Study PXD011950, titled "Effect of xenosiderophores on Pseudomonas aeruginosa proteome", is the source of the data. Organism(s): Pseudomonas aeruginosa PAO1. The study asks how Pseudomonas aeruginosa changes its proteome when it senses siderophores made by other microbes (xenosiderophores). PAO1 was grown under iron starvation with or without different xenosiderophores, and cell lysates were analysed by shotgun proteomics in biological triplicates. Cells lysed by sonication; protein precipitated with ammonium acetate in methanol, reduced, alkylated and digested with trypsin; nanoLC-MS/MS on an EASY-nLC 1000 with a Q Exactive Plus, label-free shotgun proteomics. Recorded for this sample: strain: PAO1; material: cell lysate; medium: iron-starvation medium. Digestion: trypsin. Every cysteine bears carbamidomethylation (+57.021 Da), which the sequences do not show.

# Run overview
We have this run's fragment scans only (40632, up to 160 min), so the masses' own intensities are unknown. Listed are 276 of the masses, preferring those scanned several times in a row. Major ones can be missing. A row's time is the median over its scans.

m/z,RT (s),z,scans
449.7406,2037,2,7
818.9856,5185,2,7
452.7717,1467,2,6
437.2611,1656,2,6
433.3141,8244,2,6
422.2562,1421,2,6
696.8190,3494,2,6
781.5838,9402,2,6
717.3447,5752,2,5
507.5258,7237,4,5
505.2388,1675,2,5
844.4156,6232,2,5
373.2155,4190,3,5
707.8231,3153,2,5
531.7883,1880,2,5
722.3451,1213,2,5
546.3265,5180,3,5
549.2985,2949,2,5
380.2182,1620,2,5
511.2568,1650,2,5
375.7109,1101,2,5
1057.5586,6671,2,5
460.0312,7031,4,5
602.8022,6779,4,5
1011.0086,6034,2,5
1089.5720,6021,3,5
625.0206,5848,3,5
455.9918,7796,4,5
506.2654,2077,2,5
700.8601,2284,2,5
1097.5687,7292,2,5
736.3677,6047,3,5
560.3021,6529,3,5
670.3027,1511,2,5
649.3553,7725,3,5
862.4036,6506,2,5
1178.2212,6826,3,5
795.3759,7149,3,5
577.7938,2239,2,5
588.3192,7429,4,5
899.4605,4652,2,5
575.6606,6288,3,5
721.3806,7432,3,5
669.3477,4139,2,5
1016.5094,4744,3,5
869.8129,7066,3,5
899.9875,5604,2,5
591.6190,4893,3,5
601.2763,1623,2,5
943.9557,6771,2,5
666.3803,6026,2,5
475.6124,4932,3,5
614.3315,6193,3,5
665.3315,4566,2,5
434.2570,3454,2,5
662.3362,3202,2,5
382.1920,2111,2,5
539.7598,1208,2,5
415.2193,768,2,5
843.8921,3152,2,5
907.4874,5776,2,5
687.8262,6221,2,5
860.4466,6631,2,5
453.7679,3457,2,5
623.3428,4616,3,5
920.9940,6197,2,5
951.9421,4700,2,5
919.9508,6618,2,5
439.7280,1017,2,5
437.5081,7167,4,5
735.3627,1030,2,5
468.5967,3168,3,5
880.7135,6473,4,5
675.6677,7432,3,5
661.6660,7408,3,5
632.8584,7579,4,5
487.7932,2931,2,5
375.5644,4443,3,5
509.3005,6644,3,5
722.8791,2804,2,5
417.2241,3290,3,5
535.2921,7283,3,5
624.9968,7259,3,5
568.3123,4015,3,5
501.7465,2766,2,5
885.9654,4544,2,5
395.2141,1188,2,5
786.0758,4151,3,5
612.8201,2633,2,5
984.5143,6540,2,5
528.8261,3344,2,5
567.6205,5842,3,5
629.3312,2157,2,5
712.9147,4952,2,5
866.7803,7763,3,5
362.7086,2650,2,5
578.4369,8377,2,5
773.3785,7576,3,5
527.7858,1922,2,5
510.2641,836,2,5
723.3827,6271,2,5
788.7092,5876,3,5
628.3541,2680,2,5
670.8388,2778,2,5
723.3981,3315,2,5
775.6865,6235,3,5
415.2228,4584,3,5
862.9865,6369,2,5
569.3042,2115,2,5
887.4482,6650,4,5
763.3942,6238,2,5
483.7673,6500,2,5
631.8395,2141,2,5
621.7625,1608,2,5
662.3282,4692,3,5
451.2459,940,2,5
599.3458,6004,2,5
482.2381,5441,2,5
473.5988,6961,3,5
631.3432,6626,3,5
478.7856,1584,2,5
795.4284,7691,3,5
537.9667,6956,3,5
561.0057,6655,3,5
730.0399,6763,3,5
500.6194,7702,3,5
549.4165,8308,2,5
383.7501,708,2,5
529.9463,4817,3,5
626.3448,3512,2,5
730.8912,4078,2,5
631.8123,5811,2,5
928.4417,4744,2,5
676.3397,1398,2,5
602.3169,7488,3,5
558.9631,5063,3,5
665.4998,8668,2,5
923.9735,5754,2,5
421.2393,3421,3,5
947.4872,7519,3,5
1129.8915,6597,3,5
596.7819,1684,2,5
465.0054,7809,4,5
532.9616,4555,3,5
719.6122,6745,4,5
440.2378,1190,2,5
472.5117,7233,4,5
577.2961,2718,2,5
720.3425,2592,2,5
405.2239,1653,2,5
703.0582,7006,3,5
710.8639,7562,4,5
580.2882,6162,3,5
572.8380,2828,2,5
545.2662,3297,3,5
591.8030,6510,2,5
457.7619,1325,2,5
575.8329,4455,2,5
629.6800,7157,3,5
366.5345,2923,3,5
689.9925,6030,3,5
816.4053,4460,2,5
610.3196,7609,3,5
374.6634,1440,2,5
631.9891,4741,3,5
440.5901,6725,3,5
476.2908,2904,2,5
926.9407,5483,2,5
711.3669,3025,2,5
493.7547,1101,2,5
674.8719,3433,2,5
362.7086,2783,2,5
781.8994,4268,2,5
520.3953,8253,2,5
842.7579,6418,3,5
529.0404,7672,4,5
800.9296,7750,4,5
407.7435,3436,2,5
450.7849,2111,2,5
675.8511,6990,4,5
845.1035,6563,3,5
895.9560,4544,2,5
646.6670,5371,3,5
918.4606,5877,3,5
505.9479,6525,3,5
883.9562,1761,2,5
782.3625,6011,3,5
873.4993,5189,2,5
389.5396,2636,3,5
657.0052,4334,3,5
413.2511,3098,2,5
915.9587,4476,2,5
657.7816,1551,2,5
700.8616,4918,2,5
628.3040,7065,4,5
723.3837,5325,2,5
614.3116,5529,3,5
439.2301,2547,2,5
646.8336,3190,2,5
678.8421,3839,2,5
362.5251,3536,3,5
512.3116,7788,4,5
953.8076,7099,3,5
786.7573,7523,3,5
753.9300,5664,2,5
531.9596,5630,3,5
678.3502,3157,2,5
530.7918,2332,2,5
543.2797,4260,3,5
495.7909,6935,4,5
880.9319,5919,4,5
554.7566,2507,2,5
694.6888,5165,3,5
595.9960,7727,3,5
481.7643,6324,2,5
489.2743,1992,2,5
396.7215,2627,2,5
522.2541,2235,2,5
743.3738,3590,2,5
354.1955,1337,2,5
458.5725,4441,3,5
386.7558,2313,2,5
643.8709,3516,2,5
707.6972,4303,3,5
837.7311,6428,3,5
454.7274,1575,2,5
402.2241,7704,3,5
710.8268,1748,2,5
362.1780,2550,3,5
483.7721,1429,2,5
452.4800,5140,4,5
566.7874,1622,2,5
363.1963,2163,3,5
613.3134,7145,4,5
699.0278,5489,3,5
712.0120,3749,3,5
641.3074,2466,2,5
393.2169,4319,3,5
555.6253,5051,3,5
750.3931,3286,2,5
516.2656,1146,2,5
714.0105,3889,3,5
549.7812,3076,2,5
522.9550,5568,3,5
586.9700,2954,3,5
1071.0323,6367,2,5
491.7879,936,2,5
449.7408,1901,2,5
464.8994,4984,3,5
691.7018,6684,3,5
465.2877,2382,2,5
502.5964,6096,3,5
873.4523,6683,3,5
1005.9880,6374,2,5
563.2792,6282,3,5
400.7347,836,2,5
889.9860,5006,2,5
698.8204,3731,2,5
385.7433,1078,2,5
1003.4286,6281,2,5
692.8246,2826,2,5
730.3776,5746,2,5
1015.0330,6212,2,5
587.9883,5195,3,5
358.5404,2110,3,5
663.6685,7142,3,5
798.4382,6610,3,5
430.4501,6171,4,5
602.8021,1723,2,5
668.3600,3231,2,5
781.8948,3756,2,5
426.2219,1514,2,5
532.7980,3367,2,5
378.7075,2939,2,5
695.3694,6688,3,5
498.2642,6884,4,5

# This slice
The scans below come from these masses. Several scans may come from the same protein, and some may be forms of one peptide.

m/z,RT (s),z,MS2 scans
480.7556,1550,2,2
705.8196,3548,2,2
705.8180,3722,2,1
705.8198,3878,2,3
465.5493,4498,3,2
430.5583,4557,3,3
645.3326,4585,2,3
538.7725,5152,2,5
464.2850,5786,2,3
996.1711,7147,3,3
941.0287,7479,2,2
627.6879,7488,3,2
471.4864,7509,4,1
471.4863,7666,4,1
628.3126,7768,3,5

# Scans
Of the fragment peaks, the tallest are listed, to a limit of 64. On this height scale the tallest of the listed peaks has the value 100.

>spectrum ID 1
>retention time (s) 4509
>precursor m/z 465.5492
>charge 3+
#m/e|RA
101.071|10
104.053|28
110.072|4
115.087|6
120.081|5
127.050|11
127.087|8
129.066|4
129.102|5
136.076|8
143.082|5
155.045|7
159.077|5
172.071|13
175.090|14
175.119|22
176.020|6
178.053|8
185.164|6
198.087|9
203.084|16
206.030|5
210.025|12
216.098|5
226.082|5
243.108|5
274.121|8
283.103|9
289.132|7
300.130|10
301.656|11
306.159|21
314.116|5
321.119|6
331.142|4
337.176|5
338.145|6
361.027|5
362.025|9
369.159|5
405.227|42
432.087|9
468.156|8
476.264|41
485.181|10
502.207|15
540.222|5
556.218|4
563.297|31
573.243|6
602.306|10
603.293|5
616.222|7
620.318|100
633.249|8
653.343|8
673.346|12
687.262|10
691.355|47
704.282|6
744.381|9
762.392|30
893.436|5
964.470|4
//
Interpreted peaks:
| m/z | ion |
|---|---|
| 101.07 | immonium Q |
| 104.05 | immonium M |
| 115.09 | internal AA-CO |
| 129.07 | internal AG |
| 143.08 | internal AA |
| 155.05 | b2-NH3+ |
| 159.08 | internal SA |
| 172.07 | b2+ |
| 175.09 | internal MA-CO |
| 175.12 | y1+ |
| 198.09 | internal AGS-H2O |
| 203.08 | internal MA |
| 216.10 | internal AGS |
| 243.11 | internal NQ |
| 274.12 | internal AMA |
| 283.10 | b3-NH3+ |
| 289.13 | y2-NH3+ |
| 300.13 | b3+ |
| 301.66 | y6-H2O++ |
| 306.16 | y2+ |
| 331.14 | internal QMA |
| 337.18 | y7-H2O++ |
| 405.23 | y3+ |
| 476.26 | y4+ |
| 485.18 | b5-NH3+ |
| 502.21 | b5+ |
| 563.30 | y5+ |
| 602.31 | y6-H2O+ |
| 603.29 | y6-NH3+ |
| 616.22 | b6-NH3+ |
| 620.32 | y6+ |
| 633.25 | b6+ |
| 673.35 | y7-H2O+ |
| 687.26 | b7-NH3+ |
| 691.36 | y7+ |
| 704.28 | b7+ |
| 744.38 | y8-H2O+ |
| 762.39 | y8+ |
| 893.44 | y9+ |
| 964.47 | y10+ |
Leading candidate: GNQMAMAAGSAVMR
ID confidence: secure
Protein: L-2,4-diaminobutyrate:2-ketoglutarate 4-aminotransferase, PvdH (pvdH, Q9I168)

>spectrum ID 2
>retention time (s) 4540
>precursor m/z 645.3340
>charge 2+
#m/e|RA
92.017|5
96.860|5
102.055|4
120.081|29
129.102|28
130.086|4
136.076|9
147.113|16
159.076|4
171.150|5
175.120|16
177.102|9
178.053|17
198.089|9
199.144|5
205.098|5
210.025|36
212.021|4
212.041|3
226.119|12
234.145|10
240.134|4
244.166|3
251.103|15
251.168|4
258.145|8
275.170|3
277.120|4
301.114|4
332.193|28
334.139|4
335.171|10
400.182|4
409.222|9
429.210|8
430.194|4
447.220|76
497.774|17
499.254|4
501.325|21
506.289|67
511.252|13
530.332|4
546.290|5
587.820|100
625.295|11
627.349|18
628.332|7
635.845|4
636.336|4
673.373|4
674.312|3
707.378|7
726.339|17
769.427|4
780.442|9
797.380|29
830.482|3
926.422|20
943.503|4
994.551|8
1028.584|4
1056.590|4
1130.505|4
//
Interpreted peaks:
| m/z | ion |
|---|---|
| 136.08 | immonium Y |
| 175.12 | y1+ |
| 251.10 | a2+ |
| 497.77 | y9-NH3++ |
| 501.33 | y4+ |
| 506.29 | y9++ |
| 511.25 | internal PQLGD |
| 587.82 | y10++ |
| 673.37 | y6+ |
| 674.31 | b6+ |
| 769.43 | y7-NH3+ |
| 994.55 | y9-NH3+ |
Leading candidate: DYPQLGDIRGR
ID confidence: secure
Protein: L-2,4-diaminobutyrate:2-ketoglutarate 4-aminotransferase, PvdH (pvdH, Q9I168)

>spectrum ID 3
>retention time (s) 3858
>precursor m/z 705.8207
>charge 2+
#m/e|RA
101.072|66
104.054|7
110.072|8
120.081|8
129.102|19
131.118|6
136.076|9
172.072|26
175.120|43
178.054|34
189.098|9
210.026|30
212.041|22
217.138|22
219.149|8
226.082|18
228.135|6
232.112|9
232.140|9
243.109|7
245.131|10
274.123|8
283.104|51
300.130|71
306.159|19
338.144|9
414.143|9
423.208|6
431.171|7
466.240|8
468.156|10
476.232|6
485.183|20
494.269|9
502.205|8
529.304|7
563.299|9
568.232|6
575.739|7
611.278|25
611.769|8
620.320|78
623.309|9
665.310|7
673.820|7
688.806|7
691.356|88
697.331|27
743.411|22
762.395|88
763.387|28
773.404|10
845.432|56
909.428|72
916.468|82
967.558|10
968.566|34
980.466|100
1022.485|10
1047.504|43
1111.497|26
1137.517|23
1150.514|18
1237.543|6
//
Compared with scan 1, the neutral mass is about 16.00 Da heavier. Shared peaks include scan 1's b3+, b5+, y1+, y2+, y5+, y6+, y7+ and y8+. Shifted by that mass: that scan's y9+ to 909.43, y10+ to 980.47.
Interpreted peaks:
| m/z | ion |
|---|---|
| 101.07 | immonium Q |
| 104.05 | immonium M |
| 172.07 | b2+ |
| 175.12 | y1+ |
| 243.11 | internal NQ |
| 283.10 | b3-NH3+ |
| 300.13 | b3+ |
| 306.16 | y2+ |
| 414.14 | b4-NH3+ |
| 431.17 | b4+ |
| 485.18 | b5-NH3+ |
| 502.21 | b5+ |
| 563.30 | y5+ |
| 611.28 | y12-H2O++ |
| 611.77 | y12-NH3++ |
| 620.32 | y6+ |
| 673.82 | precursor-CH4SO++ |
| 691.36 | y7+ |
| 762.40 | y8+ |
| 845.43 | y9-CH4SO+ |
| 909.43 | y9+ |
| 916.47 | y10-CH4SO+ |
| 980.47 | y10+ |
| 1047.50 | y11-CH4SO+ |
| 1111.50 | y11+ |
Leading candidate: GNQMAM[+15.9949]AAGSAVMR
ID confidence: secure
Protein: L-2,4-diaminobutyrate:2-ketoglutarate 4-aminotransferase, PvdH (pvdH, Q9I168)

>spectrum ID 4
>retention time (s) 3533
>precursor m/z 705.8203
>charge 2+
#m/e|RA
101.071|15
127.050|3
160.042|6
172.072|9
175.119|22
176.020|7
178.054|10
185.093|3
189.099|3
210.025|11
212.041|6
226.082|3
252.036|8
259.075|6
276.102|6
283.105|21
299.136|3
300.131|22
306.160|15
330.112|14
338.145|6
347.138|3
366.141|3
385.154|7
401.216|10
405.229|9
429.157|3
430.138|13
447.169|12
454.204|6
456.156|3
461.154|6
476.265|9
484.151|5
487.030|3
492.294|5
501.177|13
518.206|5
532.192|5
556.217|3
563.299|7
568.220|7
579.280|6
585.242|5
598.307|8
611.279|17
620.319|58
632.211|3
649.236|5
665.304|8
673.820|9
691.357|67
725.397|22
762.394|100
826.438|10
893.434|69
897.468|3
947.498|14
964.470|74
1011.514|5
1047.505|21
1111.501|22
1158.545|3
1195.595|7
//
The same precursor as scan 3, but 5 min earlier. A modification may sit on another residue here, which would move the fragments between the two sites. Recurring here: that scan's b3+, y1+, y2+, y5+, y6+, y7+, y8+ and y11+.
Interpreted peaks:
| m/z | ion |
|---|---|
| 101.07 | immonium Q |
| 172.07 | b2+ |
| 175.12 | y1+ |
| 276.10 | internal QM[+15.9949] |
| 283.11 | b3-NH3+ |
| 300.13 | b3+ |
| 306.16 | y2+ |
| 347.14 | internal QM[+15.9949]A |
| 405.23 | y3+ |
| 429.16 | b4-H2O+ |
| 430.14 | b4-NH3+ |
| 447.17 | b4+ |
| 454.20 | b5-CH4SO+ |
| 476.27 | y4+ |
| 501.18 | b5-NH3+ |
| 518.21 | b5+ |
| 563.30 | y5+ |
| 585.24 | b6-CH4SO+ |
| 611.28 | y12-H2O++ |
| 620.32 | y6+ |
| 632.21 | b6-NH3+ |
| 673.82 | precursor-CH4SO++ |
| 691.36 | y7+ |
| 762.39 | y8+ |
| 893.43 | y9+ |
| 964.47 | y10+ |
| 1047.51 | y11-CH4SO+ |
| 1111.50 | y11+ |
Leading candidate: GNQM[+15.9949]AMAAGSAVMR
ID confidence: secure
Protein: L-2,4-diaminobutyrate:2-ketoglutarate 4-aminotransferase, PvdH (pvdH, Q9I168)

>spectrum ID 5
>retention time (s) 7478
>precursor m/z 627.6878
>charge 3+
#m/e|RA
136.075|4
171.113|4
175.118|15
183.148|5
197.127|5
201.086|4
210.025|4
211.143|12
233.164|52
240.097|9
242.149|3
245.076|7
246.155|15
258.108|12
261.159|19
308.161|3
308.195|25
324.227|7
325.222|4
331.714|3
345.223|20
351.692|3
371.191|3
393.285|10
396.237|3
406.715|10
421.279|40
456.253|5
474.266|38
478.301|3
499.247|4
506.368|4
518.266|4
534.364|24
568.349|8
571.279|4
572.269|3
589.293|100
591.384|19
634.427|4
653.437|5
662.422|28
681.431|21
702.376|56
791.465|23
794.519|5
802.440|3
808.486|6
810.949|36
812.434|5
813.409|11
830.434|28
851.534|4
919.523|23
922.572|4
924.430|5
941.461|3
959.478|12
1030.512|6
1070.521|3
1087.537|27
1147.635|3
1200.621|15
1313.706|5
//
Interpreted peaks:
| m/z | ion |
|---|---|
| 171.11 | internal IG |
| 175.12 | y1+ |
| 183.15 | internal LP-CO |
| 201.09 | internal AE |
| 211.14 | internal LP |
| 233.16 | a2+ |
| 240.10 | internal EQ-H2O |
| 242.15 | internal QI |
| 245.08 | internal DE |
| 246.16 | y2+ |
| 258.11 | internal EQ |
| 261.16 | b2+ |
| 308.20 | internal LPP |
| 324.23 | internal PLI |
| 345.22 | y3+ |
| 351.69 | y6++ |
| 371.19 | internal EQI |
| 406.72 | y7-H2O++ |
| 421.28 | internal LPPL |
| 456.25 | y4-H2O+ |
| 474.27 | y4+ |
| 534.36 | internal PPLII |
| 568.35 | b5+ |
| 571.28 | y5-H2O+ |
| 572.27 | y5-NH3+ |
| 589.29 | y5+ |
| 591.38 | internal PPLIIG |
| 653.44 | a6+ |
| 681.43 | b6+ |
| 702.38 | y6+ |
| 794.52 | b7+ |
| 802.44 | y15-NH3++ |
| 810.95 | y15++ |
| 813.41 | y7-NH3+ |
| 830.43 | y7+ |
| 851.53 | b8+ |
| 922.57 | b9+ |
| 941.46 | y8-H2O+ |
| 959.48 | y8+ |
| 1030.51 | y9+ |
| 1087.54 | y10+ |
| 1200.62 | y11+ |
| 1313.71 | y12+ |
Leading candidate: FLPPLIIGAEQIDEVAR
ID confidence: secure
Protein: L-2,4-diaminobutyrate:2-ketoglutarate 4-aminotransferase, PvdH (pvdH, Q9I168)

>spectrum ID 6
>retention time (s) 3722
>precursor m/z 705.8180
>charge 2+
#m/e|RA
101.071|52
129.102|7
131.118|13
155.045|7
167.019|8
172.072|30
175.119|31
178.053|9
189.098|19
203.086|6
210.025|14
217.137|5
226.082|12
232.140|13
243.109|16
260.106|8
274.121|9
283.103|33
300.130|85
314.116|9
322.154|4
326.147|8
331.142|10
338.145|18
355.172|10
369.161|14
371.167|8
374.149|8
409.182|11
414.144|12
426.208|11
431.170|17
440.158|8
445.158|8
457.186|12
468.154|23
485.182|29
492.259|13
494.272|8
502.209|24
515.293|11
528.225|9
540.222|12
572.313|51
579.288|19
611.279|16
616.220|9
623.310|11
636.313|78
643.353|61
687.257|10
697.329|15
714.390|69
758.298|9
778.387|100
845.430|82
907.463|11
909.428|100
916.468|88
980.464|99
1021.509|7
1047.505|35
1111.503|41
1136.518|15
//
Same precursor as scan 4, but 3 min later. A modification may sit on another residue here, which would move the fragments between the two sites. The peaks in common include that scan's b2+, b3+, y1+ and y11+.
Interpreted peaks:
| m/z | ion |
|---|---|
| 101.07 | immonium Q |
| 155.05 | b2-NH3+ |
| 172.07 | b2+ |
| 175.12 | y1+ |
| 203.09 | internal MA |
| 243.11 | internal NQ |
| 260.11 | internal QM |
| 283.10 | b3-NH3+ |
| 300.13 | b3+ |
| 322.15 | y2+ |
| 331.14 | internal QMA |
| 374.15 | internal NQM |
| 414.14 | b4-NH3+ |
| 431.17 | b4+ |
| 485.18 | b5-NH3+ |
| 492.26 | y4+ |
| 502.21 | b5+ |
| 515.29 | y5-CH4SO+ |
| 572.31 | y6-CH4SO+ |
| 579.29 | y5+ |
| 611.28 | y12-H2O++ |
| 616.22 | b6-NH3+ |
| 636.31 | y6+ |
| 643.35 | y7-CH4SO+ |
| 687.26 | b7-NH3+ |
| 714.39 | y8-CH4SO+ |
| 758.30 | b8-NH3+ |
| 778.39 | y8+ |
| 845.43 | y9-CH4SO+ |
| 909.43 | y9+ |
| 916.47 | y10-CH4SO+ |
| 980.46 | y10+ |
| 1047.51 | y11-CH4SO+ |
| 1111.50 | y11+ |
Leading candidate: GNQMAMAAGSAVM[+15.9949]R
ID confidence: secure
Protein: L-2,4-diaminobutyrate:2-ketoglutarate 4-aminotransferase, PvdH (pvdH, Q9I168)
Probably co-isolated: LCDNGQVEYVGR (2+), giving y2+ 232.14, b2+ 274.12, y4+ 494.27, y5+ 623.31, y8+ 907.46, y9+ 1021.51

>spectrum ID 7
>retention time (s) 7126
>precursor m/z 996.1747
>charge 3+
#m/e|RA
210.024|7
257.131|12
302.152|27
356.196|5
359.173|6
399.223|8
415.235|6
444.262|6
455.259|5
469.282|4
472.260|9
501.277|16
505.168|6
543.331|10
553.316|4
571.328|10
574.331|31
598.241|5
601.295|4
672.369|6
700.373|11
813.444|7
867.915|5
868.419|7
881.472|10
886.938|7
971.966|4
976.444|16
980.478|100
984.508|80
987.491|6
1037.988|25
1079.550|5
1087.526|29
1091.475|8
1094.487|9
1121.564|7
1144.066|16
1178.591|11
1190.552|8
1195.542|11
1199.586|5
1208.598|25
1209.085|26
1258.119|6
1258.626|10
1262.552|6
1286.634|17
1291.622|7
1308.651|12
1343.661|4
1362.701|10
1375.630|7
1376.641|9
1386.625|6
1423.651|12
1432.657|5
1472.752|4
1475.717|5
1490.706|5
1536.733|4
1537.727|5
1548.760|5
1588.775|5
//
Interpreted peaks:
| m/z | ion |
|---|---|
| 302.15 | b3+ |
| 399.22 | internal LGVE |
| 415.24 | b4+ |
| 444.26 | a5+ |
| 472.26 | b5+ |
| 543.33 | a6+ |
| 553.32 | b6-H2O+ |
| 571.33 | b6+ |
| 574.33 | y6+ |
| 598.24 | internal PQGEAD |
| 672.37 | a7+ |
| 700.37 | b7+ |
| 813.44 | b8+ |
| 867.92 | y18++ |
| 868.42 | y18++ iso1 |
| 971.97 | y20-NH3++ |
| 980.48 | y20++ |
| 984.51 | y10+ |
| 1037.99 | y21++ |
| 1087.53 | y22++ |
| 1121.56 | y11+ |
| 1144.07 | y23++ |
| 1178.59 | y12+ |
| 1199.59 | y24-H2O++ |
| 1208.60 | y24++ |
| 1258.12 | y25++ |
| 1258.63 | y25++ iso1 |
| 1286.63 | y26++ |
| 1362.70 | y14+ |
| 1548.76 | y16+ |
Leading candidate: GLMLGVEIVDPQGEADALGHPPTDGALASR
ID confidence: secure
Protein: L-2,4-diaminobutyrate:2-ketoglutarate 4-aminotransferase, PvdH (pvdH, Q9I168)

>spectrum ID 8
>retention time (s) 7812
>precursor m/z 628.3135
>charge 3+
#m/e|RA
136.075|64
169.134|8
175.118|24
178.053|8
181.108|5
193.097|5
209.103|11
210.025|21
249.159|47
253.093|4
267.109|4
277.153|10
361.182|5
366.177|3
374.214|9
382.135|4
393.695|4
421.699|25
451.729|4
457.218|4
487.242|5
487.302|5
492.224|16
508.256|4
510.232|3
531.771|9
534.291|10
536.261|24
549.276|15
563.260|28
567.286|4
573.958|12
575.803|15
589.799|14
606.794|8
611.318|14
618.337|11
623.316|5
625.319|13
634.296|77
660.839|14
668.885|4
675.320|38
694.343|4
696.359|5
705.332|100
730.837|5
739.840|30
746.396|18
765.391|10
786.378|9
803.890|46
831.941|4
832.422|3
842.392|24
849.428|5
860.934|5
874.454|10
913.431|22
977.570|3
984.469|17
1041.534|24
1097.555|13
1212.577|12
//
Interpreted peaks:
| m/z | ion |
|---|---|
| 136.08 | immonium Y |
| 175.12 | y1+ |
| 181.11 | internal AH-CO |
| 209.10 | internal AH |
| 249.16 | a2+ |
| 253.09 | internal HD |
| 267.11 | internal EH |
| 277.15 | b2+ |
| 361.18 | y3+ |
| 366.18 | internal HDL |
| 382.14 | internal EHD |
| 393.70 | b6++ |
| 421.70 | y8++ |
| 457.22 | y9++ |
| 492.22 | y4+ |
| 510.23 | internal KEHD |
| 534.29 | b4+ |
| 536.26 | y15+++ |
| 549.28 | y11++ |
| 563.26 | y5+ |
| 573.96 | y16+++ |
| 589.80 | b10++ |
| 606.79 | y12++ |
| 625.32 | b11++ |
| 634.30 | y6+ |
| 660.84 | b12++ |
| 675.32 | y13++ |
| 696.36 | b13++ |
| 705.33 | y7+ |
| 730.84 | y14-H2O++ |
| 739.84 | y14++ |
| 786.38 | b6+ |
| 803.89 | y15++ |
| 842.39 | y8+ |
| 913.43 | y9+ |
| 984.47 | y10+ |
| 1041.53 | b9+ |
| 1097.56 | y11+ |
| 1212.58 | y12+ |
Leading candidate: YLKEHDLAAHAAAMGER
ID confidence: secure
Protein: L-2,4-diaminobutyrate:2-ketoglutarate 4-aminotransferase, PvdH (pvdH, Q9I168)
Probably co-isolated: LVHADKLTVPVYAQVQQMLAQR (4+), giving y3+ 374.21, y5+ 618.34, y6+ 746.40, y7+ 874.45, b9+ 977.57

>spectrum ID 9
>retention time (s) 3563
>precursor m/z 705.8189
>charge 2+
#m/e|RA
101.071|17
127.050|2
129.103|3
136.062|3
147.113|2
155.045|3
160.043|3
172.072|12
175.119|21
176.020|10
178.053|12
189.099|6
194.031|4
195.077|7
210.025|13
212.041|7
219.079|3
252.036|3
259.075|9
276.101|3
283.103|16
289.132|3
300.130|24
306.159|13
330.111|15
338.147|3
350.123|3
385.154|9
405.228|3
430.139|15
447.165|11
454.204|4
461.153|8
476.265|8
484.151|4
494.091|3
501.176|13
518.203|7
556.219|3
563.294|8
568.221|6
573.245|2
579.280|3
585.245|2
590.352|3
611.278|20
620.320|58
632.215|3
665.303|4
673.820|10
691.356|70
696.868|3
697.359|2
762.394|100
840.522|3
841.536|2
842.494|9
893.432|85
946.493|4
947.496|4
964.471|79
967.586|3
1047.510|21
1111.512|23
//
The same precursor as scan 6, but 3 min earlier. A modification may sit on another residue here, which would move the fragments between the two sites. Shared peaks include that scan's b2+, b3+, y1+ and y11+.
Interpreted peaks:
| m/z | ion |
|---|---|
| 101.07 | immonium Q |
| 155.05 | b2-NH3+ |
| 172.07 | b2+ |
| 175.12 | y1+ |
| 219.08 | internal M[+15.9949]A |
| 276.10 | internal QM[+15.9949] |
| 283.10 | b3-NH3+ |
| 289.13 | y2-NH3+ |
| 300.13 | b3+ |
| 306.16 | y2+ |
| 350.12 | internal M[+15.9949]AM |
| 405.23 | y3+ |
| 430.14 | b4-NH3+ |
| 447.17 | b4+ |
| 454.20 | b5-CH4SO+ |
| 476.27 | y4+ |
| 501.18 | b5-NH3+ |
| 518.20 | b5+ |
| 563.29 | y5+ |
| 585.25 | b6-CH4SO+ |
| 611.28 | y12-H2O++ |
| 620.32 | y6+ |
| 632.22 | b6-NH3+ |
| 673.82 | precursor-CH4SO++ |
| 691.36 | y7+ |
| 762.39 | y8+ |
| 893.43 | y9+ |
| 964.47 | y10+ |
| 1047.51 | y11-CH4SO+ |
| 1111.51 | y11+ |
Leading candidate: GNQM[+15.9949]AMAAGSAVMR
ID confidence: secure
Protein: L-2,4-diaminobutyrate:2-ketoglutarate 4-aminotransferase, PvdH (pvdH, Q9I168)

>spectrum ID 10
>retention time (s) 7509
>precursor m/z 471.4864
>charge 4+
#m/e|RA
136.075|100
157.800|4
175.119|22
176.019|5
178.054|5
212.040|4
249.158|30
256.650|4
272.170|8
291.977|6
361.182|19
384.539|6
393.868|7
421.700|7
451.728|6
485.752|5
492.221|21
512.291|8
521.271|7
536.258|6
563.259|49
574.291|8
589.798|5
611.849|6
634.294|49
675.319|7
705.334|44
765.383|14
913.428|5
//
The same neutral mass as scan 8, in a different charge state, but 5 min earlier. The peaks in common include scan 8's y4+, y5+, y6+, y7+, y8++, y9+, y13++ and y15+++.
Interpreted peaks:
| m/z | ion |
|---|---|
| 136.08 | immonium Y |
| 175.12 | y1+ |
| 249.16 | a2+ |
| 361.18 | y3+ |
| 421.70 | y8++ |
| 485.75 | b8++ |
| 492.22 | y4+ |
| 521.27 | b9++ |
| 536.26 | y15+++ |
| 563.26 | y5+ |
| 589.80 | b10++ |
| 634.29 | y6+ |
| 675.32 | y13++ |
| 705.33 | y7+ |
| 913.43 | y9+ |
Leading candidate: YLKEHDLAAHAAAMGER
ID confidence: secure
Protein: L-2,4-diaminobutyrate:2-ketoglutarate 4-aminotransferase, PvdH (pvdH, Q9I168)

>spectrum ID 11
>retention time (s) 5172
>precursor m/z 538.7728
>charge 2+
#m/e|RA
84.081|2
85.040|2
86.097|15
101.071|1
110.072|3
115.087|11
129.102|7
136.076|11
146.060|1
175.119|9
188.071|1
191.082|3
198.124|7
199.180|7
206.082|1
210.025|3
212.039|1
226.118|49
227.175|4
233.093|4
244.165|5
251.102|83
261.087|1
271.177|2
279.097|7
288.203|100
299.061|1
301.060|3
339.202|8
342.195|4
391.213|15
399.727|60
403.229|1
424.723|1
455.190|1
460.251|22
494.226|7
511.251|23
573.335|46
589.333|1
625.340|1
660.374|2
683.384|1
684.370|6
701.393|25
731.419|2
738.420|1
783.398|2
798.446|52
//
Relative to scan 2, the neutral mass is about 213.12 Da lighter. Recurring here: that scan's y1+. Shifted by that mass, divided by the ion's charge: that scan's y4+ to 288.20 (y2+ here), y6+ to 460.25 (y4+ here), y9++ to 399.73 (y7++ here).
Interpreted peaks:
| m/z | ion |
|---|---|
| 86.10 | immonium L/I |
| 101.07 | immonium Q |
| 136.08 | immonium Y |
| 175.12 | y1+ |
| 198.12 | internal PQ-CO |
| 226.12 | internal PQ |
| 251.10 | a2+ |
| 261.09 | b2-H2O+ |
| 271.18 | y2-NH3+ |
| 279.10 | b2+ |
| 288.20 | y2+ |
| 339.20 | internal PQL |
| 342.20 | y6-H2O++ |
| 391.21 | y7-NH3++ |
| 399.73 | y7++ |
| 403.23 | y3+ |
| 460.25 | y4+ |
| 511.25 | internal PQLGD |
| 573.34 | y5+ |
| 683.38 | y6-H2O+ |
| 684.37 | y6-NH3+ |
| 701.39 | y6+ |
| 798.45 | y7+ |
Leading candidate: DYPQLGDIR
ID confidence: secure
Protein: L-2,4-diaminobutyrate:2-ketoglutarate 4-aminotransferase, PvdH (pvdH, Q9I168)

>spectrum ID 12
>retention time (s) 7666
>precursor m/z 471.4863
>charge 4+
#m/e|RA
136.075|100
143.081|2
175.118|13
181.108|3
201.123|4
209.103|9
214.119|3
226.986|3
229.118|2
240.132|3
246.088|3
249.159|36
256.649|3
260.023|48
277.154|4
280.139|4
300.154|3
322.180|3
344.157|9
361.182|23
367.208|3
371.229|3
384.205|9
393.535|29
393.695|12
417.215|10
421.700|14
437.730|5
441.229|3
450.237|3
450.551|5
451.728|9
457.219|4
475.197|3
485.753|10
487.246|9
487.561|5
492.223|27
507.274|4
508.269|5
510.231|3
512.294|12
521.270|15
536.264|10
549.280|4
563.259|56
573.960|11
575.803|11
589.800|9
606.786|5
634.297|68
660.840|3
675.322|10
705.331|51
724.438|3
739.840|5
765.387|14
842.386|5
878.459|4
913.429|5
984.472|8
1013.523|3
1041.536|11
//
The same precursor as scan 10, but 3 min later. The peaks in common include that scan's y4+, y5+, y6+, y7+, y8++, y9+, y13++ and y15+++.
Interpreted peaks:
| m/z | ion |
|---|---|
| 136.08 | immonium Y |
| 143.08 | internal AA |
| 175.12 | y1+ |
| 181.11 | internal AH-CO |
| 201.12 | internal DL-CO |
| 209.10 | internal AH |
| 214.12 | internal AAA |
| 229.12 | internal DL |
| 249.16 | a2+ |
| 277.15 | b2+ |
| 280.14 | internal AAH |
| 300.15 | internal DLA |
| 344.16 | y3-NH3+ |
| 361.18 | y3+ |
| 371.23 | internal LKE |
| 393.54 | b10+++ |
| 393.70 | b6++ |
| 417.22 | b11+++ |
| 421.70 | y8++ |
| 441.23 | b7-H2O++ |
| 450.24 | b7++ |
| 450.55 | y13+++ |
| 457.22 | y9++ |
| 475.20 | y4-NH3+ |
| 485.75 | b8++ |
| 492.22 | y4+ |
| 510.23 | internal KEHD |
| 521.27 | b9++ |
| 536.26 | y15+++ |
| 549.28 | y11++ |
| 563.26 | y5+ |
| 573.96 | y16+++ |
| 589.80 | b10++ |
| 606.79 | y12++ |
| 634.30 | y6+ |
| 660.84 | b12++ |
| 675.32 | y13++ |
| 705.33 | y7+ |
| 739.84 | y14++ |
| 842.39 | y8+ |
| 913.43 | y9+ |
| 984.47 | y10+ |
| 1041.54 | b9+ |
Leading candidate: YLKEHDLAAHAAAMGER
ID confidence: secure
Protein: L-2,4-diaminobutyrate:2-ketoglutarate 4-aminotransferase, PvdH (pvdH, Q9I168)

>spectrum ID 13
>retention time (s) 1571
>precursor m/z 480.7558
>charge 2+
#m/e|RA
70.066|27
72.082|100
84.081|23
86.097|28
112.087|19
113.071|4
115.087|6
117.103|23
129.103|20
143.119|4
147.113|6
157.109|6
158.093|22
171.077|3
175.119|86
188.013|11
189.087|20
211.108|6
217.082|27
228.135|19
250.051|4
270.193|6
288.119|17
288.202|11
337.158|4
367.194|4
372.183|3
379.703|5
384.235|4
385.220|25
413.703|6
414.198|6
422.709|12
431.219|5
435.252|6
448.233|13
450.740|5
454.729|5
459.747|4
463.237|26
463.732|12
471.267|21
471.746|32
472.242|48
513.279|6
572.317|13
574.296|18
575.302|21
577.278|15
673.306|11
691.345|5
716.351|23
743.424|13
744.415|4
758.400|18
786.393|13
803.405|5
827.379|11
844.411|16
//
Interpreted peaks:
| m/z | ion |
|---|---|
| 72.08 | immonium V |
| 86.10 | immonium L/I |
| 112.09 | immonium R-NH3 |
| 157.11 | y1-H2O+ |
| 158.09 | y1-NH3+ |
| 175.12 | y1+ |
| 211.11 | b2-NH3+ |
| 228.14 | b2+ |
| 270.19 | y2-H2O+ |
| 288.20 | y2+ |
| 337.16 | b5++ |
| 367.19 | y5++ |
| 384.24 | b3+ |
| 422.71 | y6-NH3++ |
| 431.22 | y6++ |
| 448.23 | y3+ |
| 471.75 | precursor-H2O++ |
| 472.24 | precursor-NH3++ |
| 513.28 | b4+ |
| 577.28 | y4+ |
| 673.31 | b5+ |
| 716.35 | y5-NH3+ |
| 758.40 | a6+ |
| 786.39 | b6+ |
| 844.41 | y6-NH3+ |
Leading candidate: VQRECLR
ID confidence: secure
Protein: L-2,4-diaminobutyrate:2-ketoglutarate 4-aminotransferase, PvdH (pvdH, Q9I168)

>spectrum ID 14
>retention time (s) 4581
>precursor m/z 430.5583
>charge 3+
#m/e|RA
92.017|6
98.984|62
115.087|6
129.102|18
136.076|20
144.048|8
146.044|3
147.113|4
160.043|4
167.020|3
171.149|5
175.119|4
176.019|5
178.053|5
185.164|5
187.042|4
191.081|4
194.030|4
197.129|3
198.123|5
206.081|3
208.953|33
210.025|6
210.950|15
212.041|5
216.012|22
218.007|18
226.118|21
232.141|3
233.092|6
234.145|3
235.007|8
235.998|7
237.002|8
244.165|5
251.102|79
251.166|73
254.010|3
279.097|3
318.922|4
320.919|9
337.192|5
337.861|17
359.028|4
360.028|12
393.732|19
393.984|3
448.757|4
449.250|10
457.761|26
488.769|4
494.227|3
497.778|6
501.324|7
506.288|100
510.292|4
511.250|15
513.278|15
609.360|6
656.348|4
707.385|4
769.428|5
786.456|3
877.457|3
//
The same neutral mass as scan 2, at another charge. Shared peaks include scan 2's y1+, y4+ and y9++.
Interpreted peaks:
| m/z | ion |
|---|---|
| 136.08 | immonium Y |
| 175.12 | y1+ |
| 198.12 | internal PQ-CO |
| 226.12 | internal PQ |
| 232.14 | y2+ |
| 251.10 | a2+ |
| 251.17 | y4++ |
| 279.10 | b2+ |
| 337.19 | y6++ |
| 337.86 | y9+++ |
| 393.73 | y7++ |
| 448.76 | y8-H2O++ |
| 449.25 | y8-NH3++ |
| 457.76 | y8++ |
| 497.78 | y9-NH3++ |
| 501.32 | y4+ |
| 506.29 | y9++ |
| 511.25 | internal PQLGD |
| 656.35 | y6-NH3+ |
| 769.43 | y7-NH3+ |
| 786.46 | y7+ |
Leading candidate: DYPQLGDIRGR
ID confidence: secure
Protein: L-2,4-diaminobutyrate:2-ketoglutarate 4-aminotransferase, PvdH (pvdH, Q9I168)

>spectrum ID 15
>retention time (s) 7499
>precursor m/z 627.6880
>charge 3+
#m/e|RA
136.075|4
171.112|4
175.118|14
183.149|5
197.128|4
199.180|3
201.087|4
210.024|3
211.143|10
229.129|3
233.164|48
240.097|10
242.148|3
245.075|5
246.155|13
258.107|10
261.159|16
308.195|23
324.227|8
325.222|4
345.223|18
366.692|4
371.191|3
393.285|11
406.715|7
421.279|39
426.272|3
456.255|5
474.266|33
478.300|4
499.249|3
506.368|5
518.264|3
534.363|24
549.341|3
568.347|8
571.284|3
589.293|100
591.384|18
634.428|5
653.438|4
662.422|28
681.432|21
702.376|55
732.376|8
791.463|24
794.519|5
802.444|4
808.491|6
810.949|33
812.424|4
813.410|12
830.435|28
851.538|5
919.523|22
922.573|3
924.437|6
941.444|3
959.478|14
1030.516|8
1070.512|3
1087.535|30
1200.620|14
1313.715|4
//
Same precursor as scan 5 and at about the same time. Recurring here: scan 5's y5+, y6+, y7+, y8+, y9+, y10+, y11+ and y15++.
Interpreted peaks:
| m/z | ion |
|---|---|
| 171.11 | internal IG |
| 175.12 | y1+ |
| 183.15 | internal LP-CO |
| 201.09 | internal AE |
| 211.14 | internal LP |
| 229.13 | y2-NH3+ |
| 233.16 | a2+ |
| 240.10 | internal EQ-H2O |
| 242.15 | internal QI |
| 245.08 | internal DE |
| 246.16 | y2+ |
| 258.11 | internal EQ |
| 261.16 | b2+ |
| 308.20 | internal LPP |
| 324.23 | internal PLI |
| 345.22 | y3+ |
| 371.19 | internal EQI |
| 406.72 | y7-H2O++ |
| 421.28 | internal LPPL |
| 456.26 | y4-H2O+ |
| 474.27 | y4+ |
| 534.36 | internal PPLII |
| 568.35 | b5+ |
| 571.28 | y5-H2O+ |
| 589.29 | y5+ |
| 591.38 | internal PPLIIG |
| 653.44 | a6+ |
| 681.43 | b6+ |
| 702.38 | y6+ |
| 794.52 | b7+ |
| 802.44 | y15-NH3++ |
| 810.95 | y15++ |
| 812.42 | y7-H2O+ |
| 813.41 | y7-NH3+ |
| 830.44 | y7+ |
| 851.54 | b8+ |
| 922.57 | b9+ |
| 959.48 | y8+ |
| 1030.52 | y9+ |
| 1070.51 | y10-NH3+ |
| 1087.54 | y10+ |
| 1200.62 | y11+ |
Leading candidate: FLPPLIIGAEQIDEVAR
ID confidence: secure
Protein: L-2,4-diaminobutyrate:2-ketoglutarate 4-aminotransferase, PvdH (pvdH, Q9I168)

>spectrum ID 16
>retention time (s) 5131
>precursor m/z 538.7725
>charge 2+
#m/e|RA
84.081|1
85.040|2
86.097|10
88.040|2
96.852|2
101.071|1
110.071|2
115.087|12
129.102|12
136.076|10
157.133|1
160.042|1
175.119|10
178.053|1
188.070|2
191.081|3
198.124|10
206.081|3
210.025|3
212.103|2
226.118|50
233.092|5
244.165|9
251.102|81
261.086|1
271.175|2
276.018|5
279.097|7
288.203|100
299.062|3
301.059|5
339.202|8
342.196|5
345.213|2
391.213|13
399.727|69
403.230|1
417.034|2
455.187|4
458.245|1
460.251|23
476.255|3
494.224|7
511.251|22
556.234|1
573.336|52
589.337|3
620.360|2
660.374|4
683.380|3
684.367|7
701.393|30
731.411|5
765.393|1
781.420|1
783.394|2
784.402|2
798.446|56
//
Same precursor as scan 11. The peaks in common include that scan's y1+, y2+, y3+, y4+, y5+, y6+, y7+ and y7++.
Interpreted peaks:
| m/z | ion |
|---|---|
| 86.10 | immonium L/I |
| 88.04 | a1+ |
| 101.07 | immonium Q |
| 136.08 | immonium Y |
| 175.12 | y1+ |
| 198.12 | internal PQ-CO |
| 226.12 | internal PQ |
| 251.10 | a2+ |
| 261.09 | b2-H2O+ |
| 271.18 | y2-NH3+ |
| 279.10 | b2+ |
| 288.20 | y2+ |
| 339.20 | internal PQL |
| 342.20 | y6-H2O++ |
| 391.21 | y7-NH3++ |
| 399.73 | y7++ |
| 403.23 | y3+ |
| 460.25 | y4+ |
| 511.25 | internal PQLGD |
| 573.34 | y5+ |
| 683.38 | y6-H2O+ |
| 684.37 | y6-NH3+ |
| 701.39 | y6+ |
| 781.42 | y7-NH3+ |
| 798.45 | y7+ |
Leading candidate: DYPQLGDIR
ID confidence: secure
Protein: L-2,4-diaminobutyrate:2-ketoglutarate 4-aminotransferase, PvdH (pvdH, Q9I168)

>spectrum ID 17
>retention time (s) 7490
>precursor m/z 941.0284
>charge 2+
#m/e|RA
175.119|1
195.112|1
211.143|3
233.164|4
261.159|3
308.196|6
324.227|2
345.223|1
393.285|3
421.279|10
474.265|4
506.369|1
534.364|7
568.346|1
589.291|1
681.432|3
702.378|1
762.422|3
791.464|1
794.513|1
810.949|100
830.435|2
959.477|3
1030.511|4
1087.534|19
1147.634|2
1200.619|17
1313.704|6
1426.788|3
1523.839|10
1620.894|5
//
The same neutral mass as scan 15, at another charge and at about the same time. Recurring here: scan 15's y5+, y6+, y7+, y8+, y9+, y10+, y11+ and y15++.
Interpreted peaks:
| m/z | ion |
|---|---|
| 175.12 | y1+ |
| 195.11 | internal PP |
| 211.14 | internal LP |
| 233.16 | a2+ |
| 261.16 | b2+ |
| 308.20 | internal LPP |
| 324.23 | internal PLI |
| 345.22 | y3+ |
| 421.28 | internal LPPL |
| 474.27 | y4+ |
| 534.36 | internal PPLII |
| 568.35 | b5+ |
| 589.29 | y5+ |
| 681.43 | b6+ |
| 702.38 | y6+ |
| 762.42 | y14++ |
| 794.51 | b7+ |
| 810.95 | y15++ |
| 830.44 | y7+ |
| 959.48 | y8+ |
| 1030.51 | y9+ |
| 1087.53 | y10+ |
| 1200.62 | y11+ |
| 1313.70 | y12+ |
| 1426.79 | y13+ |
| 1523.84 | y14+ |
| 1620.89 | y15+ |
Leading candidate: FLPPLIIGAEQIDEVAR
ID confidence: secure
Protein: L-2,4-diaminobutyrate:2-ketoglutarate 4-aminotransferase, PvdH (pvdH, Q9I168)

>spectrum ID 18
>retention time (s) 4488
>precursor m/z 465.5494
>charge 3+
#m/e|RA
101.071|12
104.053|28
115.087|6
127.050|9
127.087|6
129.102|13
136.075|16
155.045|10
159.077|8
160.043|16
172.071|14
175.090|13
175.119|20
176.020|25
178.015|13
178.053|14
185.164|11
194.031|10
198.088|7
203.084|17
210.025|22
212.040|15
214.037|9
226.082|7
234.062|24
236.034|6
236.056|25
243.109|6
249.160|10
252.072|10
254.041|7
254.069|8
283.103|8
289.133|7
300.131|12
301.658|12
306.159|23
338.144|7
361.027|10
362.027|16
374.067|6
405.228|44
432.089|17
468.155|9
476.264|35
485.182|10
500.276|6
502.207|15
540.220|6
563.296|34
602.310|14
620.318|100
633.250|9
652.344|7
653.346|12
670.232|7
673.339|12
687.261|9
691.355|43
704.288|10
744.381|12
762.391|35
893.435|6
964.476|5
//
The same precursor as scan 1 and at about the same time. The peaks in common include that scan's y3+, y4+, y5+, y6+, y7+, y8+, y9+ and y10+.
Interpreted peaks:
| m/z | ion |
|---|---|
| 101.07 | immonium Q |
| 104.05 | immonium M |
| 155.05 | b2-NH3+ |
| 159.08 | internal SA |
| 172.07 | b2+ |
| 175.09 | internal MA-CO |
| 175.12 | y1+ |
| 203.08 | internal MA |
| 243.11 | internal NQ |
| 283.10 | b3-NH3+ |
| 289.13 | y2-NH3+ |
| 300.13 | b3+ |
| 301.66 | y6-H2O++ |
| 306.16 | y2+ |
| 405.23 | y3+ |
| 476.26 | y4+ |
| 485.18 | b5-NH3+ |
| 502.21 | b5+ |
| 563.30 | y5+ |
| 602.31 | y6-H2O+ |
| 620.32 | y6+ |
| 633.25 | b6+ |
| 673.34 | y7-H2O+ |
| 687.26 | b7-NH3+ |
| 691.36 | y7+ |
| 704.29 | b7+ |
| 744.38 | y8-H2O+ |
| 762.39 | y8+ |
| 893.44 | y9+ |
| 964.48 | y10+ |
Leading candidate: GNQMAMAAGSAVMR
ID confidence: secure
Protein: L-2,4-diaminobutyrate:2-ketoglutarate 4-aminotransferase, PvdH (pvdH, Q9I168)

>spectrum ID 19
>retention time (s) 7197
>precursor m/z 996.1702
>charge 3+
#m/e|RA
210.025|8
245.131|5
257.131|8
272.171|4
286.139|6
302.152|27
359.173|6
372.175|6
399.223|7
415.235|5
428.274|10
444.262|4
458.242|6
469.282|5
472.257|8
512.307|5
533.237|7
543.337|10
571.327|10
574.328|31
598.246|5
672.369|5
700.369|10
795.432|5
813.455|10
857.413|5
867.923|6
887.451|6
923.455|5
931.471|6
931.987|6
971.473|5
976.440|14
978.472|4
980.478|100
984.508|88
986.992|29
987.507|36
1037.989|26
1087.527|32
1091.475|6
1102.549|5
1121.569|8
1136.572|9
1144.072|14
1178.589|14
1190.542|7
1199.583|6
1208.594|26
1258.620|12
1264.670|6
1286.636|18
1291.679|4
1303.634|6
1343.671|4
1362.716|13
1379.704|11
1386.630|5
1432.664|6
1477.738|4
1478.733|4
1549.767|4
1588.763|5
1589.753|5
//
Same precursor as scan 7. The peaks in common include that scan's y14+, y18++, y20++, y21++, y22++, y23++, y24++ and y26++.
Interpreted peaks:
| m/z | ion |
|---|---|
| 245.13 | internal LM |
| 286.14 | internal GVE |
| 302.15 | b3+ |
| 399.22 | internal LGVE |
| 415.24 | b4+ |
| 444.26 | a5+ |
| 472.26 | b5+ |
| 571.33 | b6+ |
| 574.33 | y6+ |
| 598.25 | internal PQGEAD |
| 700.37 | b7+ |
| 795.43 | b8-H2O+ |
| 813.46 | b8+ |
| 867.92 | y18++ |
| 887.45 | y9+ |
| 971.47 | y20-H2O++ |
| 980.48 | y20++ |
| 984.51 | y10+ |
| 1037.99 | y21++ |
| 1087.53 | y22++ |
| 1121.57 | y11+ |
| 1144.07 | y23++ |
| 1178.59 | y12+ |
| 1199.58 | y24-H2O++ |
| 1208.59 | y24++ |
| 1286.64 | y26++ |
| 1291.68 | y13+ |
| 1362.72 | y14+ |
| 1477.74 | y15+ |
| 1478.73 | y15+ iso1 |
Leading candidate: GLMLGVEIVDPQGEADALGHPPTDGALASR
ID confidence: secure
Protein: L-2,4-diaminobutyrate:2-ketoglutarate 4-aminotransferase, PvdH (pvdH, Q9I168)

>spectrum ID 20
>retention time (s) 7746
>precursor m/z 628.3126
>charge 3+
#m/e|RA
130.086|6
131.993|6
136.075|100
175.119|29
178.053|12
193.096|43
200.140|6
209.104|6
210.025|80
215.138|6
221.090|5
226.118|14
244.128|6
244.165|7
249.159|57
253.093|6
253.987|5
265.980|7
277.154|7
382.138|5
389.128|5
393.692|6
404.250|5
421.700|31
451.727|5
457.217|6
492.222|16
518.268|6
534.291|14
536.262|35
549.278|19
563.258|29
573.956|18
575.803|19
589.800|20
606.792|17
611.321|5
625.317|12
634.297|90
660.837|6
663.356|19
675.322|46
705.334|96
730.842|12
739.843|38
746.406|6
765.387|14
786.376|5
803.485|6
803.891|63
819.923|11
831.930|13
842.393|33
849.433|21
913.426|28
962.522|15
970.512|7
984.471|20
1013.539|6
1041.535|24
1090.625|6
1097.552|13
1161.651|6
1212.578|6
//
Same neutral mass as scan 12, in a different charge state. The peaks in common include that scan's y9++, y10+, y11++, y12++, y13++, y14++, y15+++ and y16+++.
Interpreted peaks:
| m/z | ion |
|---|---|
| 136.08 | immonium Y |
| 175.12 | y1+ |
| 209.10 | internal AH |
| 249.16 | a2+ |
| 253.09 | internal HD |
| 277.15 | b2+ |
| 382.14 | internal EHD |
| 393.69 | b6++ |
| 421.70 | y8++ |
| 457.22 | y9++ |
| 492.22 | y4+ |
| 534.29 | b4+ |
| 536.26 | y15+++ |
| 549.28 | y11++ |
| 563.26 | y5+ |
| 573.96 | y16+++ |
| 589.80 | b10++ |
| 606.79 | y12++ |
| 625.32 | b11++ |
| 634.30 | y6+ |
| 660.84 | b12++ |
| 675.32 | y13++ |
| 705.33 | y7+ |
| 730.84 | y14-H2O++ |
| 739.84 | y14++ |
| 786.38 | b6+ |
| 803.89 | y15++ |
| 842.39 | y8+ |
| 913.43 | y9+ |
| 984.47 | y10+ |
| 1013.54 | a9+ |
| 1041.54 | b9+ |
| 1097.55 | y11+ |
| 1212.58 | y12+ |
Leading candidate: YLKEHDLAAHAAAMGER
ID confidence: secure
Protein: L-2,4-diaminobutyrate:2-ketoglutarate 4-aminotransferase, PvdH (pvdH, Q9I168)

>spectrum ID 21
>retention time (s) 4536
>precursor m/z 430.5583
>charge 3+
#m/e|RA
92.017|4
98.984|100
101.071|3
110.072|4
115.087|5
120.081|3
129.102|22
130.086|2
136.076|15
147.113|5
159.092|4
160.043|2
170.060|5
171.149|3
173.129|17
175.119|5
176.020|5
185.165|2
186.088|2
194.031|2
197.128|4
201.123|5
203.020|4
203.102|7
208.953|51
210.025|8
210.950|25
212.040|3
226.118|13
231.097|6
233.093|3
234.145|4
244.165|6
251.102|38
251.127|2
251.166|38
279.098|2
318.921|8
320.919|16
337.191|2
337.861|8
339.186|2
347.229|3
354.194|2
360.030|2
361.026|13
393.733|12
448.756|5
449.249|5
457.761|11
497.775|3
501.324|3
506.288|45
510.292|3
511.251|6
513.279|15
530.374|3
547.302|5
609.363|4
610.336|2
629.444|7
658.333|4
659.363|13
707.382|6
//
The same precursor as scan 14. Shared peaks include scan 14's y1+, y4+, y4++, y6++, y7++, y8++, y9++ and y9+++.
Interpreted peaks:
| m/z | ion |
|---|---|
| 101.07 | immonium Q |
| 136.08 | immonium Y |
| 175.12 | y1+ |
| 251.10 | a2+ |
| 251.17 | y4++ |
| 279.10 | b2+ |
| 337.19 | y6++ |
| 337.86 | y9+++ |
| 393.73 | y7++ |
| 448.76 | y8-H2O++ |
| 449.25 | y8-NH3++ |
| 457.76 | y8++ |
| 497.78 | y9-NH3++ |
| 501.32 | y4+ |
| 506.29 | y9++ |
| 511.25 | internal PQLGD |
Leading candidate: DYPQLGDIRGR
ID confidence: secure
Protein: L-2,4-diaminobutyrate:2-ketoglutarate 4-aminotransferase, PvdH (pvdH, Q9I168)

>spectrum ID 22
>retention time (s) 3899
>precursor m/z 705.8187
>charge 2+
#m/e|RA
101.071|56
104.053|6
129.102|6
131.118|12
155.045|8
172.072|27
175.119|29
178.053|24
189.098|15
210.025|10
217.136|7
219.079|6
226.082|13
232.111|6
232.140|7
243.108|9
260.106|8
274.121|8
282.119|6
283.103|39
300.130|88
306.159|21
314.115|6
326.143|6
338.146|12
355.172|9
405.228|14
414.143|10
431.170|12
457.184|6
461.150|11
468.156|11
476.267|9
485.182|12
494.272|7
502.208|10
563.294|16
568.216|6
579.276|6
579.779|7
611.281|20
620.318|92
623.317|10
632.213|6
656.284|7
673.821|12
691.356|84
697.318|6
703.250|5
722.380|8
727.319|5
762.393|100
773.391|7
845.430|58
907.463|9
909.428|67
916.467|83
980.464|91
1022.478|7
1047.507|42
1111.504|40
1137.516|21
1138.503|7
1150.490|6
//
The same precursor as scan 9, but 6 min later. A modification may sit on another residue here, which would move the fragments between the two sites. The peaks in common include scan 9's y2+, y3+, y4+, y5+, y6+, y7+, y8+ and y11+.
Interpreted peaks:
| m/z | ion |
|---|---|
| 101.07 | immonium Q |
| 104.05 | immonium M |
| 155.05 | b2-NH3+ |
| 172.07 | b2+ |
| 175.12 | y1+ |
| 219.08 | internal AM[+15.9949] |
| 232.11 | internal QM-CO |
| 243.11 | internal NQ |
| 260.11 | internal QM |
| 282.12 | b3-H2O+ |
| 283.10 | b3-NH3+ |
| 300.13 | b3+ |
| 306.16 | y2+ |
| 405.23 | y3+ |
| 414.14 | b4-NH3+ |
| 431.17 | b4+ |
| 476.27 | y4+ |
| 485.18 | b5-NH3+ |
| 502.21 | b5+ |
| 563.29 | y5+ |
| 611.28 | y12-H2O++ |
| 620.32 | y6+ |
| 632.21 | b6-NH3+ |
| 656.28 | b7-CH4SO+ |
| 673.82 | precursor-CH4SO++ |
| 691.36 | y7+ |
| 703.25 | b7-NH3+ |
| 727.32 | b8-CH4SO+ |
| 762.39 | y8+ |
| 845.43 | y9-CH4SO+ |
| 909.43 | y9+ |
| 916.47 | y10-CH4SO+ |
| 980.46 | y10+ |
| 1047.51 | y11-CH4SO+ |
| 1111.50 | y11+ |
Leading candidate: GNQMAM[+15.9949]AAGSAVMR
ID confidence: secure
Protein: L-2,4-diaminobutyrate:2-ketoglutarate 4-aminotransferase, PvdH (pvdH, Q9I168)

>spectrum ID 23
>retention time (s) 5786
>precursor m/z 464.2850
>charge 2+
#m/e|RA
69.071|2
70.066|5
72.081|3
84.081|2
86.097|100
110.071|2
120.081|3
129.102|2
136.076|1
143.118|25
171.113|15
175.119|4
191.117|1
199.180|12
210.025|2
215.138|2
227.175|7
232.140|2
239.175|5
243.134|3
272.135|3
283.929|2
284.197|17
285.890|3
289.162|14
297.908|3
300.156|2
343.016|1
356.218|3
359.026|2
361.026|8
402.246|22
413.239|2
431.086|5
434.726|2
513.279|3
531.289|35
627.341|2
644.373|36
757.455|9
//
Interpreted peaks:
| m/z | ion |
|---|---|
| 86.10 | immonium L/I |
| 143.12 | a2+ |
| 171.11 | b2+ |
| 175.12 | y1+ |
| 199.18 | internal LI-CO |
| 215.14 | internal LE-CO |
| 227.18 | internal LI |
| 232.14 | y2+ |
| 243.13 | internal LE |
| 272.14 | y3-NH3+ |
| 284.20 | b3+ |
| 289.16 | y3+ |
| 300.16 | internal ELG |
| 356.22 | internal ILE |
| 402.25 | y4+ |
| 413.24 | internal LELG |
| 513.28 | y5-H2O+ |
| 531.29 | y5+ |
| 627.34 | y6-NH3+ |
| 644.37 | y6+ |
| 757.46 | y7+ |
Leading candidate: GLILELGGR
ID confidence: secure
Protein: L-2,4-diaminobutyrate:2-ketoglutarate 4-aminotransferase, PvdH (pvdH, Q9I168)

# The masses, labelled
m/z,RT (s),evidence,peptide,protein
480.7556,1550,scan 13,VQRECLR,pvdH
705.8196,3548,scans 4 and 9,GNQM[+15.9949]AMAAGSAVMR,pvdH
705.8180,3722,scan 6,GNQMAMAAGSAVM[+15.9949]R,pvdH
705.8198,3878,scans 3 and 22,GNQMAM[+15.9949]AAGSAVMR,pvdH
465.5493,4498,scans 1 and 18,GNQMAMAAGSAVMR,pvdH
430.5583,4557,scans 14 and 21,DYPQLGDIRGR,pvdH
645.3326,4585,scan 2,DYPQLGDIRGR,pvdH
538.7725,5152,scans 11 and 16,DYPQLGDIR,pvdH
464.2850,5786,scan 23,GLILELGGR,pvdH
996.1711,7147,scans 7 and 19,GLMLGVEIVDPQGEADALGHPPTDGALASR,pvdH
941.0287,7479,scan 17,FLPPLIIGAEQIDEVAR,pvdH
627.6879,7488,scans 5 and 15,FLPPLIIGAEQIDEVAR,pvdH
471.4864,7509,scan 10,YLKEHDLAAHAAAMGER,pvdH
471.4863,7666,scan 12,YLKEHDLAAHAAAMGER,pvdH
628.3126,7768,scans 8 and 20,YLKEHDLAAHAAAMGER,pvdH

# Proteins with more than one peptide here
- Scans 1, 2, 3, 4, 5, 6, 7, 8, 9, 10, 11, 12, 13, 14, 15, 16, 17, 18, 19, 20, 21, 22 and 23: 8 peptides of L-2,4-diaminobutyrate:2-ketoglutarate 4-aminotransferase, PvdH (pvdH, Q9I168). These scans cover residues 336-366, 377-424, 426-434 and 441-457 of its 469 residues.